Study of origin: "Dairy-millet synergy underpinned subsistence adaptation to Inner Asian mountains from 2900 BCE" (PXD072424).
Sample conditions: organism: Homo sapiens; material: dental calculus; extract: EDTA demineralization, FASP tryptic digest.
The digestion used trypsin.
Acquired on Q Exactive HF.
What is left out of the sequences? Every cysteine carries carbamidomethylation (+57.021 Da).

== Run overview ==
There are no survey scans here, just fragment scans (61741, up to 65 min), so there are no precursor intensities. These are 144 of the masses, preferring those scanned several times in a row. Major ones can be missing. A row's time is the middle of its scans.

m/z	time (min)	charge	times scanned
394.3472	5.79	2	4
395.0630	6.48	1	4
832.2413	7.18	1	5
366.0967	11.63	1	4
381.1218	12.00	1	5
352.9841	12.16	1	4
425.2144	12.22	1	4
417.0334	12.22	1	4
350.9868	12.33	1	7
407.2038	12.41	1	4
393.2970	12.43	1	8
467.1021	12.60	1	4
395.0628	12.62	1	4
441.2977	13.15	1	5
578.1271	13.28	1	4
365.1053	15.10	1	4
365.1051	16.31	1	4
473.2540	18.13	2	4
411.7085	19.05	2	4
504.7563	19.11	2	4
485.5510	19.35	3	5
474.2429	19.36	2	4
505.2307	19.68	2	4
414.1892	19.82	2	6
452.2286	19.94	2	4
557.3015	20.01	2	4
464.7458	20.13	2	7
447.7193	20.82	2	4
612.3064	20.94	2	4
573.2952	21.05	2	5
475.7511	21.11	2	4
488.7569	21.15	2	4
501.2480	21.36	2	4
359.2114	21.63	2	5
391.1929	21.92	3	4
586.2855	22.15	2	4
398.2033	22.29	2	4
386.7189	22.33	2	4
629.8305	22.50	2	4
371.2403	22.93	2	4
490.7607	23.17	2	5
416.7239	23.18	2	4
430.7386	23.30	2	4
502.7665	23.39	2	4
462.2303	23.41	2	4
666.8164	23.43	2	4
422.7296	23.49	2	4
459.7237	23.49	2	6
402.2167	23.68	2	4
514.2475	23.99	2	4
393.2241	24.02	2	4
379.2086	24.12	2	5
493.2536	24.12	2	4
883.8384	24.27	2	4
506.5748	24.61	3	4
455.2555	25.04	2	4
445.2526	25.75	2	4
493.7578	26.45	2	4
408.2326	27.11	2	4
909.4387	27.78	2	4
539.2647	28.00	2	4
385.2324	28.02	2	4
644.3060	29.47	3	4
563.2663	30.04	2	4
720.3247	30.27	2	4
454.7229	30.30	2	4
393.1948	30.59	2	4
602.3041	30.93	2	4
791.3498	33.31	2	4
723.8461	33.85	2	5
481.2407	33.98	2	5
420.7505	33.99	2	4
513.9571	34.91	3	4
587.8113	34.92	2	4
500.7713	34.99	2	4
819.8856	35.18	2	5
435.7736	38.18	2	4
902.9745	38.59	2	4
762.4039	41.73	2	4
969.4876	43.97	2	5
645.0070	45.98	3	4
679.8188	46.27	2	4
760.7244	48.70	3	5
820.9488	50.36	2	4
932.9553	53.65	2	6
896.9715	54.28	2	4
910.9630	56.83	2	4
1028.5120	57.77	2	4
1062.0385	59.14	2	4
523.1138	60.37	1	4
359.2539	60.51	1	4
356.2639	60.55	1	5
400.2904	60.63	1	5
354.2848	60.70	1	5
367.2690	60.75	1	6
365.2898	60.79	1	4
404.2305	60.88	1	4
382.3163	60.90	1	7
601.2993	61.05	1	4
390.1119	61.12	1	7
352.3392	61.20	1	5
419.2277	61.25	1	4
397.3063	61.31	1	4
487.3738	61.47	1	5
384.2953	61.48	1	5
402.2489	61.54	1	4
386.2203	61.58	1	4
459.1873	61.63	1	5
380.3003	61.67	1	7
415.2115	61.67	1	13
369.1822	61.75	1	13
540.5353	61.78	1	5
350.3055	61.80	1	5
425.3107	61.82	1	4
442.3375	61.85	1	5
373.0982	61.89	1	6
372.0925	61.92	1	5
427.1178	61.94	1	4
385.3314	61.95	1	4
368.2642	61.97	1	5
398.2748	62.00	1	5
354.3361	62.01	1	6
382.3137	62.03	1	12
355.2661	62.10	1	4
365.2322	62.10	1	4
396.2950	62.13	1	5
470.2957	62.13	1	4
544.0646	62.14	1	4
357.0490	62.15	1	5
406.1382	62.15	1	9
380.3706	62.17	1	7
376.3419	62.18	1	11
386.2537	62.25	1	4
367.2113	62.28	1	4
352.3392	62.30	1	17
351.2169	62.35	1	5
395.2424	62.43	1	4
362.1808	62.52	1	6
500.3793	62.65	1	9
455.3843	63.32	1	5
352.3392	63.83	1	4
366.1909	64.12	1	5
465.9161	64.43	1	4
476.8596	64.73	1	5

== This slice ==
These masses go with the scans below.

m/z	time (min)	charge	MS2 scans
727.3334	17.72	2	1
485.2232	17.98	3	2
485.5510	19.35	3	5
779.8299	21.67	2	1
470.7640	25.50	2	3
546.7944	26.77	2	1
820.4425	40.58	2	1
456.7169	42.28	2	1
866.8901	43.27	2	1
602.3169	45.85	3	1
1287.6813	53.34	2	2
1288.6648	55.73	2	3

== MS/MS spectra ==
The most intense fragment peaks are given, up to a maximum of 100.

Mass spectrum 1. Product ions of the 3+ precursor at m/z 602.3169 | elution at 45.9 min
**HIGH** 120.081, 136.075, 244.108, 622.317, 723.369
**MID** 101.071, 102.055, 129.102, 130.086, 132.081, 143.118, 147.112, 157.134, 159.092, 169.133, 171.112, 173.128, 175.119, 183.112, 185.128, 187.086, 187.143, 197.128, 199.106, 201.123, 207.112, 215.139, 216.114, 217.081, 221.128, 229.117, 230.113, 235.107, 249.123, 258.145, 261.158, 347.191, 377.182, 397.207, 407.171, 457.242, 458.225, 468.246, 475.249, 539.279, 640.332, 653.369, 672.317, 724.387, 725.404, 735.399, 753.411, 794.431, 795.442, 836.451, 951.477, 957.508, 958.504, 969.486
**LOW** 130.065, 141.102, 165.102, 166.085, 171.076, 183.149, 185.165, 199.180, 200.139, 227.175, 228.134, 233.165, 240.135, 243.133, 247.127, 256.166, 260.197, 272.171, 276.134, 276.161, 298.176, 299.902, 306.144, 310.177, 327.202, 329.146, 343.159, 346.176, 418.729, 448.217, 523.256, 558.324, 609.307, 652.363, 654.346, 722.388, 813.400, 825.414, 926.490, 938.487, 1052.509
Best candidate: VPTPTGSLTDLTFQAEK
Assignment confidence: 0.99
Peak annotations:
| m/z | ion |
|---|---|
| 101.071 | immonium Q |
| 102.055 | immonium E |
| 120.081 | immonium F |
| 129.102 | y1-H2O |
| 130.086 | y1-NH3 |
| 147.112 | y1 |
| 169.133 | a2 |
| 197.128 | b2 |
| 258.145 | y2-H2O |
| 298.176 | b3 |
| 329.146 | internal QAE |
| 343.159 | internal PTGS |
| 347.191 | y3 |
| 377.182 | internal TFQ |
| 397.207 | internal PTPT |
| 418.729 | y7++ |
| 448.217 | internal TFQA |
| 457.242 | y4-H2O |
| 458.225 | y4-NH3 |
| 475.249 | y4 |
| 622.317 | y5 |
| 640.332 | b7 |
| 723.369 | y6 |
| 735.399 | b8-H2O |
| 753.411 | b8 |
| 836.451 | y7 |
| 951.477 | y8 |
| 969.486 | b10 |
| 1052.509 | y9 |

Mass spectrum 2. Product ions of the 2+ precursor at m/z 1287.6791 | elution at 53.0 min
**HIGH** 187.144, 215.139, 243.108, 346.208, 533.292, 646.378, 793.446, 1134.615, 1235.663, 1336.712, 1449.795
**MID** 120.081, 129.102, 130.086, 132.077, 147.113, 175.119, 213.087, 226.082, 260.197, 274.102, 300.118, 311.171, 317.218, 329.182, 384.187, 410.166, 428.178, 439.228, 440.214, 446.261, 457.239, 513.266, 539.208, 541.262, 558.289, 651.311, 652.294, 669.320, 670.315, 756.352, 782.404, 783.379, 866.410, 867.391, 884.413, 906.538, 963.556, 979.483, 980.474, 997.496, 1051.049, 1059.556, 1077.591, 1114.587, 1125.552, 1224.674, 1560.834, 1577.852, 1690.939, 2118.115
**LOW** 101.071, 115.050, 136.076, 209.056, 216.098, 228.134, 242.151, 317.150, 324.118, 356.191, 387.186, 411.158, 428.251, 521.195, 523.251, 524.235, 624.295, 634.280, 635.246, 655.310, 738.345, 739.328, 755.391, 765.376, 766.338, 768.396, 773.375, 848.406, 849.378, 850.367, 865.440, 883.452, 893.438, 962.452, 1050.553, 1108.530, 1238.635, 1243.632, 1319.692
Best candidate: TLNQPDSQLQLTTGNGLFLSEGLK
Assignment confidence: 0.99
Peak annotations:
| m/z | ion |
|---|---|
| 101.071 | immonium Q |
| 120.081 | immonium F |
| 129.102 | y1-H2O |
| 130.086 | y1-NH3 |
| 147.113 | y1 |
| 187.144 | a2 |
| 213.087 | internal PD |
| 215.139 | b2 |
| 216.098 | internal SQ |
| 228.134 | internal LN |
| 242.151 | internal QL |
| 243.108 | internal NQ |
| 260.197 | y2 |
| 274.102 | internal SEG |
| 300.118 | internal PDS |
| 311.171 | b3-H2O |
| 317.218 | y3 |
| 329.182 | b3 |
| 356.191 | internal LNQ |
| 387.186 | internal LSEG |
| 428.178 | internal QPDS |
| 428.251 | y4-H2O |
| 439.228 | b4-H2O |
| 440.214 | b4-NH3 |
| 446.261 | y4 |
| 457.239 | b4 |
| 533.292 | y5 |
| 541.262 | internal PDSQL |
| 646.378 | y6 |
| 651.311 | b6-H2O |
| 652.294 | b6-NH3 |
| 669.320 | b6 |
| 738.345 | b7-H2O |
| 739.328 | b7-NH3 |
| 756.352 | b7 |
| 793.446 | y7 |
| 867.391 | b8-NH3 |
| 884.413 | b8 |
| 906.538 | y8 |
| 963.556 | y9 |
| 979.483 | b9-H2O |
| 980.474 | b9-NH3 |
| 997.496 | b9 |
| 1050.553 | y20-H2O++ |
| 1051.049 | y20-NH3++ |
| 1059.556 | y20++ |
| 1077.591 | y10 |
| 1108.530 | b10-NH3 |
| 1114.587 | y21-H2O++ |
| 1125.552 | b10 |
| 1134.615 | y11 |
| 1235.663 | y12 |
| 1238.635 | b11 |
| 1319.692 | y13-NH3 |
| 1336.712 | y13 |
| 1449.795 | y14 |
| 1560.834 | y15-NH3 |
| 1577.852 | y15 |
| 1690.939 | y16 |
| 2118.115 | y20 |

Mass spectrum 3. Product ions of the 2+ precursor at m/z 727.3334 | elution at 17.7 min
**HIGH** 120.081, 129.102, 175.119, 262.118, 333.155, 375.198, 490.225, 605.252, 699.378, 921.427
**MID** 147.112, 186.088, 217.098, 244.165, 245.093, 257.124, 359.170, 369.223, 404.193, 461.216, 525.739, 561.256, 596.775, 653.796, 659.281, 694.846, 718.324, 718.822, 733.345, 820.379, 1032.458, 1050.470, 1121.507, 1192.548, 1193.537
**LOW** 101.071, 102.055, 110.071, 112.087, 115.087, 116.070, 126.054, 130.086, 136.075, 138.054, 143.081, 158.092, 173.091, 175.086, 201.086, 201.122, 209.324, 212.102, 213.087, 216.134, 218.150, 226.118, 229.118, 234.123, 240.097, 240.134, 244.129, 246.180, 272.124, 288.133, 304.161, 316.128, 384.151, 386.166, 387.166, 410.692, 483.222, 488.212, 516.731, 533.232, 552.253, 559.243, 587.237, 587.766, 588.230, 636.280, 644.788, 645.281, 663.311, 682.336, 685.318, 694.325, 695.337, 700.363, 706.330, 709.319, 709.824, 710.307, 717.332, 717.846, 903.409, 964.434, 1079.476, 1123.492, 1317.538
Best candidate: FNAAETSKDDAER
Assignment confidence: 0.99
Peak annotations:
| m/z | ion |
|---|---|
| 102.055 | immonium E |
| 112.087 | immonium R-NH3 |
| 115.087 | internal AA-CO |
| 120.081 | immonium F |
| 143.081 | internal AA |
| 158.092 | y1-NH3 |
| 173.091 | internal AE-CO |
| 175.119 | y1 |
| 186.088 | internal NA |
| 201.086 | internal AE |
| 216.134 | internal SK |
| 234.123 | a2 |
| 244.129 | internal KD |
| 245.093 | b2-NH3 |
| 257.124 | internal NAA |
| 262.118 | b2 |
| 272.124 | internal AAE |
| 304.161 | y2 |
| 316.128 | b3-NH3 |
| 333.155 | b3 |
| 375.198 | y3 |
| 386.166 | internal NAAE |
| 387.166 | b4-NH3 |
| 404.193 | b4 |
| 410.692 | y7++ |
| 461.216 | y8++ |
| 490.225 | y4 |
| 516.731 | y9-H2O++ |
| 525.739 | y9++ |
| 533.232 | b5 |
| 552.253 | y10-H2O++ |
| 561.256 | y10++ |
| 587.237 | y5-H2O |
| 587.766 | y11-H2O++ |
| 588.230 | y5-NH3 |
| 596.775 | y11++ |
| 605.252 | y5 |
| 644.788 | y12-H2O++ |
| 645.281 | y12-NH3++ |
| 653.796 | y12++ |
| 718.324 | p-H2O++ |
| 718.822 | p-NH3++ |
| 733.345 | y6 |
| 820.379 | y7 |
| 903.409 | y8-H2O |
| 921.427 | y8 |
| 964.434 | b9 |
| 1032.458 | y9-H2O |
| 1050.470 | y9 |
| 1121.507 | y10 |
| 1192.548 | y11 |

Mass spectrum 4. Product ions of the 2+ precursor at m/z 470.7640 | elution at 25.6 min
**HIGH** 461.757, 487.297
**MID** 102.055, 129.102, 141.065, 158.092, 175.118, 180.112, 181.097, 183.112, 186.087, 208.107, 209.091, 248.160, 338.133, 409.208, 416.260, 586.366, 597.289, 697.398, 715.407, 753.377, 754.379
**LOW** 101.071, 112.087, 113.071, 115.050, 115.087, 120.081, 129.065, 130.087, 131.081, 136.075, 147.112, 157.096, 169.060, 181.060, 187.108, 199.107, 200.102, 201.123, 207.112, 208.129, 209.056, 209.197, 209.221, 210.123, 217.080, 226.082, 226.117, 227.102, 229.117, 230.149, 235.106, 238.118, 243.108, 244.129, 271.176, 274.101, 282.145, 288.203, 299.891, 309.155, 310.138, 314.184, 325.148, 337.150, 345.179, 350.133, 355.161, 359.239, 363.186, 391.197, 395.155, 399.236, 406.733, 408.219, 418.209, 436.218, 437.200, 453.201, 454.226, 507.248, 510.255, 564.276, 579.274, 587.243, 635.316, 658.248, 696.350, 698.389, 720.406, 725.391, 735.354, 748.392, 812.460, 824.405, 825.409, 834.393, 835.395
Best candidate: QPEVAGALR
Assignment confidence: 0.99
Peak annotations:
| m/z | ion |
|---|---|
| 101.071 | a1 |
| 102.055 | immonium E |
| 112.087 | immonium R-NH3 |
| 129.065 | internal AG |
| 158.092 | y1-NH3 |
| 175.118 | y1 |
| 199.107 | internal PE-CO |
| 200.102 | internal AGA |
| 201.123 | internal EV-CO |
| 208.107 | b2-H2O |
| 209.091 | b2-NH3 |
| 226.117 | b2 |
| 227.102 | internal PE |
| 229.117 | internal EV |
| 271.176 | y2-NH3 |
| 288.203 | y2 |
| 337.150 | b3-H2O |
| 338.133 | b3-NH3 |
| 355.161 | b3 |
| 359.239 | y3 |
| 399.236 | y4-NH3 |
| 406.733 | y8++ |
| 416.260 | y4 |
| 436.218 | b4-H2O |
| 437.200 | b4-NH3 |
| 454.226 | b4 |
| 461.757 | p-H2O++ |
| 487.297 | y5 |
| 564.276 | b6-H2O |
| 586.366 | y6 |
| 635.316 | b7-H2O |
| 697.398 | y7-H2O |
| 715.407 | y7 |
| 748.392 | b8-H2O |
| 812.460 | y8 |

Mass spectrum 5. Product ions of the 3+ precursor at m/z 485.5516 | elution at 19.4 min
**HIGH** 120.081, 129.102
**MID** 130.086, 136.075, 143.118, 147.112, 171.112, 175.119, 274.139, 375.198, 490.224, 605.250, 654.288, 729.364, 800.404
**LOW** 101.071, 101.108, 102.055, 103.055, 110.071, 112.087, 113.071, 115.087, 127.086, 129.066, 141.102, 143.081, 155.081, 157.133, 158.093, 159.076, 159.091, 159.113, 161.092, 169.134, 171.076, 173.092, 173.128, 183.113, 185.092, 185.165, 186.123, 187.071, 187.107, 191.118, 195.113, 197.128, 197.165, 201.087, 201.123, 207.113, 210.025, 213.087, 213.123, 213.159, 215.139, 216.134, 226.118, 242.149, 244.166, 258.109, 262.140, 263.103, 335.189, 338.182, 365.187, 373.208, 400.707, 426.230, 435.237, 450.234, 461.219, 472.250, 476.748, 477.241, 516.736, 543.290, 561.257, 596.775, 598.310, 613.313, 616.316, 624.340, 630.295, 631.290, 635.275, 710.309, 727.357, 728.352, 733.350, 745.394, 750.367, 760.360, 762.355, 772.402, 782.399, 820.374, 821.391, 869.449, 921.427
Compared with scan 3, this peptide measures about 0.98 Da heavier. Shared peaks include that scan's y4, y5, y6, y7, y8, y8++, y10++ and y11++. Shifted by that mass, divided by the ion's charge: scan 3's b2 to 263.103, y12++ to 654.288.
Best candidate: FN(deam)AAETSKDDAER
Assignment confidence: 0.99
Peak annotations:
| m/z | ion |
|---|---|
| 101.108 | immonium K |
| 102.055 | immonium E |
| 112.087 | immonium R-NH3 |
| 120.081 | immonium F |
| 158.093 | y1-NH3 |
| 175.119 | y1 |
| 258.109 | internal N(deam)AA |
| 263.103 | b2 |
| 375.198 | y3 |
| 461.219 | y8++ |
| 490.224 | y4 |
| 516.736 | y9-H2O++ |
| 561.257 | y10++ |
| 596.775 | y11++ |
| 605.250 | y5 |
| 654.288 | y12++ |
| 733.350 | y6 |
| 820.374 | y7 |
| 921.427 | y8 |

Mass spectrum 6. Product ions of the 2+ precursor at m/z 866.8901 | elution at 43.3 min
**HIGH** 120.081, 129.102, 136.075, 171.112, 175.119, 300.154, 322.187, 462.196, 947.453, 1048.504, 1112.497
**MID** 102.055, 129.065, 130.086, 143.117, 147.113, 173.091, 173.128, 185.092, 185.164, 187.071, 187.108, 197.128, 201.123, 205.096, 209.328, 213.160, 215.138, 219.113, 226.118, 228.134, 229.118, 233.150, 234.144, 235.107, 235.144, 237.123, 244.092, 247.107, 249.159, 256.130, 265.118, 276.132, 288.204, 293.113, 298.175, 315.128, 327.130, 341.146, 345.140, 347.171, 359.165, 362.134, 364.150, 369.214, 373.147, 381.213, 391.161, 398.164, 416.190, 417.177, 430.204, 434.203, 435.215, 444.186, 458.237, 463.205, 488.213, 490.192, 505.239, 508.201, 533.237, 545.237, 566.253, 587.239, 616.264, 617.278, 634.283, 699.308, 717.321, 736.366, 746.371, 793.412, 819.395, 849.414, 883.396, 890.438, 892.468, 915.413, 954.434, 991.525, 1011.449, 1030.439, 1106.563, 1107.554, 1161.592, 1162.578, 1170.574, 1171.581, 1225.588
Best candidate: AGDTYLTGAM(ox)GIEFDR
Assignment confidence: 0.90
Peak annotations:
| m/z | ion |
|---|---|
| 102.055 | immonium E |
| 120.081 | immonium F |
| 129.065 | b2 |
| 136.075 | immonium Y |
| 175.119 | y1 |
| 244.092 | b3 |
| 300.154 | internal GIE |
| 327.130 | b4-H2O |
| 345.140 | b4 |
| 490.192 | b5-H2O |
| 508.201 | b5 |
| 566.253 | y4 |
| 736.366 | y6 |
| 819.395 | y7-CH4SO |
| 883.396 | y7 |
| 890.438 | y8-CH4SO |
| 947.453 | y9-CH4SO |
| 954.434 | y8 |
| 1011.449 | y9 |
| 1048.504 | y10-CH4SO |
| 1112.497 | y10 |
| 1161.592 | y11-CH4SO |
| 1225.588 | y11 |

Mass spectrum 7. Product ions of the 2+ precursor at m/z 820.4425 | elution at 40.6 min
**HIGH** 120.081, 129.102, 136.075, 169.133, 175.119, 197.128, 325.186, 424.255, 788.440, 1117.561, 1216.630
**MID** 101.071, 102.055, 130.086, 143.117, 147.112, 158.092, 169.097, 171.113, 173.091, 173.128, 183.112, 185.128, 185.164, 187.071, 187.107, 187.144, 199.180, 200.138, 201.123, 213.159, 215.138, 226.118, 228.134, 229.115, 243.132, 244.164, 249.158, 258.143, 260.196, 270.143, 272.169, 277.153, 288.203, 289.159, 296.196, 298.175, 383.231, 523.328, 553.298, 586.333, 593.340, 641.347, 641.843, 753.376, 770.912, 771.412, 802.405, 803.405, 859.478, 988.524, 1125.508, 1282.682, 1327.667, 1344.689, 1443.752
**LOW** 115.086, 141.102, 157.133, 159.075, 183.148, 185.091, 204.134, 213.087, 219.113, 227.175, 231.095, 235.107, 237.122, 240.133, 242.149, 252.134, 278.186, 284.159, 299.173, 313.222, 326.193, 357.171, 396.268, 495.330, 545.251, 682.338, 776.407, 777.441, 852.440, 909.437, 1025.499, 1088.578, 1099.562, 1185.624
Best candidate: VPVQVEEAPGFVVNR
Assignment confidence: 0.99
Peak annotations:
| m/z | ion |
|---|---|
| 101.071 | immonium Q |
| 102.055 | immonium E |
| 120.081 | immonium F |
| 158.092 | y1-NH3 |
| 169.133 | a2 |
| 175.119 | y1 |
| 197.128 | b2 |
| 226.118 | internal APG |
| 278.186 | b3-H2O |
| 289.159 | y2 |
| 296.196 | b3 |
| 325.186 | internal PVQ |
| 424.255 | b4 |
| 495.330 | a5 |
| 523.328 | b5 |
| 553.298 | internal PVQVE |
| 682.338 | internal PVQVEE |
| 770.912 | y14++ |
| 771.412 | y7-NH3 |
| 788.440 | y7 |
| 852.440 | b8 |
| 859.478 | y8 |
| 988.524 | y9 |
| 1117.561 | y10 |
| 1216.630 | y11 |
| 1327.667 | y12-NH3 |
| 1344.689 | y12 |
| 1443.752 | y13 |

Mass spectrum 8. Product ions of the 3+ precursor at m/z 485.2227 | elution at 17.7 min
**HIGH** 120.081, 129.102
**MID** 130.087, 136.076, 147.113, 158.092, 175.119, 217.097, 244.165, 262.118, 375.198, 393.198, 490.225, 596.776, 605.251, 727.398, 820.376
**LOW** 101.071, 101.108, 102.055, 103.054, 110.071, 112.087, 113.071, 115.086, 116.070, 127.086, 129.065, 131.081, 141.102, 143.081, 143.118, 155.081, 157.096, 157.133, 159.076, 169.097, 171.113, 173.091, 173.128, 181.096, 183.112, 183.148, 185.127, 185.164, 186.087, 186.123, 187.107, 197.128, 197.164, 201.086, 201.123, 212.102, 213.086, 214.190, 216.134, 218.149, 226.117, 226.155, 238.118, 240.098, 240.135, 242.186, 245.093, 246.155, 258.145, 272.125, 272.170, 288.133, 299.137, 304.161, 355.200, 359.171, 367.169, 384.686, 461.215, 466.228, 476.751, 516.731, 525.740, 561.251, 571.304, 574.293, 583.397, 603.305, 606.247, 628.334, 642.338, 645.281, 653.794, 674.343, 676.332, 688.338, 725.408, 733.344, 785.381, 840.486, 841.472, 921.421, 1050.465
Same neutral mass as scan 3, at another charge and at about the same time. Shared peaks include scan 3's y7, y8, y8++, y9, y9++, y10++, y11++ and y12++.
Best candidate: FNAAETSKDDAER
Assignment confidence: 0.99
Peak annotations:
| m/z | ion |
|---|---|
| 101.108 | immonium K |
| 102.055 | immonium E |
| 112.087 | immonium R-NH3 |
| 120.081 | immonium F |
| 158.092 | y1-NH3 |
| 175.119 | y1 |
| 245.093 | b2-NH3 |
| 262.118 | b2 |
| 272.125 | internal AAE |
| 304.161 | y2 |
| 375.198 | y3 |
| 461.215 | y8++ |
| 490.225 | y4 |
| 516.731 | y9-H2O++ |
| 525.740 | y9++ |
| 561.251 | y10++ |
| 596.776 | y11++ |
| 605.251 | y5 |
| 645.281 | y12-NH3++ |
| 653.794 | y12++ |
| 733.344 | y6 |
| 820.376 | y7 |
| 921.421 | y8 |
| 1050.465 | y9 |

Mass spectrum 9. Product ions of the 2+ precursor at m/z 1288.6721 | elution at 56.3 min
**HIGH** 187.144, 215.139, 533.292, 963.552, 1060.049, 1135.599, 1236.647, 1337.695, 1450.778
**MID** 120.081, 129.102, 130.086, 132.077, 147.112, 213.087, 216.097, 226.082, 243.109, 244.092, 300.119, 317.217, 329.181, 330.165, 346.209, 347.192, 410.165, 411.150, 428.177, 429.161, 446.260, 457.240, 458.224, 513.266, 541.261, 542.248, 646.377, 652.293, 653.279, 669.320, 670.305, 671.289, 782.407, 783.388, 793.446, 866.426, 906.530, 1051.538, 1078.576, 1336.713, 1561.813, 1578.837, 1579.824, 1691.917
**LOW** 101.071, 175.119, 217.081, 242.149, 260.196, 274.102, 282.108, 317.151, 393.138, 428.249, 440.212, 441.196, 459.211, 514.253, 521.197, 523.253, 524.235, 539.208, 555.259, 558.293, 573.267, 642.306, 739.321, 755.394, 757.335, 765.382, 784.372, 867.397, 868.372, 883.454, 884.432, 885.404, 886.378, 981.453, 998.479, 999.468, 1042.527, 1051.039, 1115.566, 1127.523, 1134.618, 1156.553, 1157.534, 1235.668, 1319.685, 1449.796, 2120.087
Compared with scan 2, the neutral mass is about 1.99 Da heavier. The peaks in common include scan 2's y2, y3, y4, y5, y6, y7, y8 and y9.
Best candidate: TLN(deam)QPDSQLQLTTGN(deam)GLFLSEGLK
Assignment confidence: 0.55
Runners-up: TLNQ(deam)PDSQLQLTTGN(deam)GLFLSEGLK, 0.35
The fragments leave the site open.
Peak annotations (top candidate):
| m/z | ion |
|---|---|
| 101.071 | immonium Q |
| 120.081 | immonium F |
| 129.102 | y1-H2O |
| 130.086 | y1-NH3 |
| 147.112 | y1 |
| 187.144 | a2 |
| 213.087 | internal PD |
| 215.139 | b2 |
| 216.097 | internal SQ |
| 217.081 | internal SE |
| 242.149 | internal QL |
| 244.092 | internal N(deam)Q |
| 260.196 | y2 |
| 274.102 | internal TGN(deam) |
| 282.108 | internal PDS-H2O |
| 300.119 | internal PDS |
| 317.217 | y3 |
| 329.181 | internal SQL |
| 330.165 | b3 |
| 428.177 | internal QPDS |
| 428.249 | y4-H2O |
| 440.212 | b4-H2O |
| 441.196 | b4-NH3 |
| 446.260 | y4 |
| 457.240 | internal SQLQ |
| 458.224 | b4 |
| 533.292 | y5 |
| 541.261 | internal PDSQL |
| 642.306 | a6 |
| 646.377 | y6 |
| 652.293 | b6-H2O |
| 653.279 | b6-NH3 |
| 669.320 | internal PDSQLQ |
| 670.305 | b6 |
| 739.321 | b7-H2O |
| 757.335 | b7 |
| 793.446 | y7 |
| 868.372 | b8-NH3 |
| 906.530 | y8 |
| 963.552 | y9 |
| 981.453 | b9-NH3 |
| 998.479 | b9 |
| 1051.039 | y20-H2O++ |
| 1051.538 | y20-NH3++ |
| 1060.049 | y20++ |
| 1078.576 | y10 |
| 1115.566 | y21-NH3++ |
| 1135.599 | y11 |
| 1236.647 | y12 |
| 1319.685 | y13-H2O |
| 1337.695 | y13 |
| 1450.778 | y14 |
| 1561.813 | y15-NH3 |
| 1578.837 | y15 |
| 1691.917 | y16 |

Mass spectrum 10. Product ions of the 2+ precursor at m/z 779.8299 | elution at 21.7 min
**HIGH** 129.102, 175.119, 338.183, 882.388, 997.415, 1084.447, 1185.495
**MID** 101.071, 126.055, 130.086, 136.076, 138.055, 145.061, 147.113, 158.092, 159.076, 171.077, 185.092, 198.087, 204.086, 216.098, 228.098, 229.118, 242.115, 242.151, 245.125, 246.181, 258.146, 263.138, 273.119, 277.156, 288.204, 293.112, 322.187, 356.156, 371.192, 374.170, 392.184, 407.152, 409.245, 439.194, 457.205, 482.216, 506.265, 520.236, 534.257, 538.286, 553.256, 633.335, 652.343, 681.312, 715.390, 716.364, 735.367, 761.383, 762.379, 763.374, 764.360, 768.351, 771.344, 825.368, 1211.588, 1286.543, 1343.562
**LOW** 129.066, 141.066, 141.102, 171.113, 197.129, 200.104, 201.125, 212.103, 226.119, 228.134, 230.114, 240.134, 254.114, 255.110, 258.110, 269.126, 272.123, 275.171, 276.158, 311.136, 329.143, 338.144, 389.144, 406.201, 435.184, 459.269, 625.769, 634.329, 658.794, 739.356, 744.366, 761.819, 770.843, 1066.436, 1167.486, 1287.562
Best candidate: SGAGTTSDGGSQACFR
Assignment confidence: 0.99
Peak annotations:
| m/z | ion |
|---|---|
| 101.071 | immonium Q |
| 145.061 | b2 |
| 158.092 | y1-NH3 |
| 175.119 | y1 |
| 198.087 | b3-H2O |
| 212.103 | internal AGT-H2O |
| 216.098 | b3 |
| 230.114 | internal AGT |
| 245.125 | a4 |
| 255.110 | b4-H2O |
| 273.119 | b4 |
| 322.187 | y2 |
| 356.156 | b5-H2O |
| 374.170 | b5 |
| 457.205 | b6-H2O |
| 482.216 | y3 |
| 553.256 | y4 |
| 681.312 | y5 |
| 768.351 | y6 |
| 825.368 | y7 |
| 882.388 | y8 |
| 997.415 | y9 |
| 1066.436 | y10-H2O |
| 1084.447 | y10 |
| 1167.486 | y11-H2O |
| 1185.495 | y11 |
| 1286.543 | y12 |
| 1343.562 | y13 |

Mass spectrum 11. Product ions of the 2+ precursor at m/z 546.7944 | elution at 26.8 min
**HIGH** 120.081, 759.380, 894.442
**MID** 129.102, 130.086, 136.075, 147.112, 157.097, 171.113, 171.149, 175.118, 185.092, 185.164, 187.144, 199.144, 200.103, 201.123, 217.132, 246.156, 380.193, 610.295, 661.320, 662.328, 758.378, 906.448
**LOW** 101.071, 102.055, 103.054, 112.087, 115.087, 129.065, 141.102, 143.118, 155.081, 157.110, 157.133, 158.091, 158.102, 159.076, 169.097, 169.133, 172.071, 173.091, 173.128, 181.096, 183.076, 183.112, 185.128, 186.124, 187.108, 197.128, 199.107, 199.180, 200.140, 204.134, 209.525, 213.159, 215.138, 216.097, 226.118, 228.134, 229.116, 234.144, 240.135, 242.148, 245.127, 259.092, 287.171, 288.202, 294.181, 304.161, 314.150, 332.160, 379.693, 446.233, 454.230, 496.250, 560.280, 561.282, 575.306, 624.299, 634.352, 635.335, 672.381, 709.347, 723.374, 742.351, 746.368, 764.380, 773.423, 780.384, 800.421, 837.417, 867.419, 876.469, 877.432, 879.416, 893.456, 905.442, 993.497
Best candidate: VVGNLNTGYR
Assignment confidence: 0.99
Peak annotations:
| m/z | ion |
|---|---|
| 112.087 | immonium R-NH3 |
| 136.075 | immonium Y |
| 158.091 | y1-NH3 |
| 171.149 | a2 |
| 175.118 | y1 |
| 199.144 | b2 |
| 496.250 | y4 |
| 610.295 | y5 |
| 723.374 | y6 |
| 837.417 | y7 |
| 894.442 | y8 |
| 993.497 | y9 |

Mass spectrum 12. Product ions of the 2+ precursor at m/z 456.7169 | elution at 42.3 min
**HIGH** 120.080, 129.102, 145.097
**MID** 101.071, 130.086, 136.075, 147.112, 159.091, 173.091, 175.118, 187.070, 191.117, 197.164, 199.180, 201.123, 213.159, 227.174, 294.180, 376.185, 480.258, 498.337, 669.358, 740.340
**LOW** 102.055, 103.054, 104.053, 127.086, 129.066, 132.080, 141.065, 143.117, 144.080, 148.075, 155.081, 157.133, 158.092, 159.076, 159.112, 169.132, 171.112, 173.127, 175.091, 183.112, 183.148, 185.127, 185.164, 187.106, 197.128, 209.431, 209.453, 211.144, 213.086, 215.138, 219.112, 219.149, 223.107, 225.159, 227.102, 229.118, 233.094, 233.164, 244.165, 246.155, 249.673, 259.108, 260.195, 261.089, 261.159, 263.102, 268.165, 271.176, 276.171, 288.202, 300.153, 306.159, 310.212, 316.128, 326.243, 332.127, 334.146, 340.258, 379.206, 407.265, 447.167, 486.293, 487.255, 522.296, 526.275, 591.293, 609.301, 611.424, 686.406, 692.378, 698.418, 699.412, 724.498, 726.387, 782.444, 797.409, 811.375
Best candidate: TAMEWFK
Assignment confidence: 0.99
Peak annotations:
| m/z | ion |
|---|---|
| 102.055 | immonium E |
| 104.053 | immonium M |
| 120.080 | immonium F |
| 129.102 | y1-H2O |
| 130.086 | y1-NH3 |
| 145.097 | a2 |
| 147.112 | y1 |
| 155.081 | b2-H2O |
| 159.091 | immonium W |
| 173.091 | b2 |
| 276.171 | y2-H2O |
| 294.180 | y2 |
| 332.127 | internal AME |
| 447.167 | internal MEW |
| 480.258 | y3 |
| 591.293 | y4-H2O |
| 609.301 | y4 |
| 740.340 | y5 |
| 811.375 | y6 |

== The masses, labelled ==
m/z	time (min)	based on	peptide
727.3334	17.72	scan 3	FNAAETSKDDAER
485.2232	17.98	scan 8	FNAAETSKDDAER
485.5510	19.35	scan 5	FN(deam)AAETSKDDAER
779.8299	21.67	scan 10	SGAGTTSDGGSQACFR
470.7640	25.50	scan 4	QPEVAGALR
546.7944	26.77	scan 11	VVGNLNTGYR
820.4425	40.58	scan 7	VPVQVEEAPGFVVNR
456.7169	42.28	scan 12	TAMEWFK
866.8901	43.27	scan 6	AGDTYLTGAM(ox)GIEFDR
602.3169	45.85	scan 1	VPTPTGSLTDLTFQAEK
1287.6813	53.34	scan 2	TLNQPDSQLQLTTGNGLFLSEGLK
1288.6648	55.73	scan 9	TLN(deam)QPDSQLQLTTGN(deam)GLFLSEGLK (site uncertain)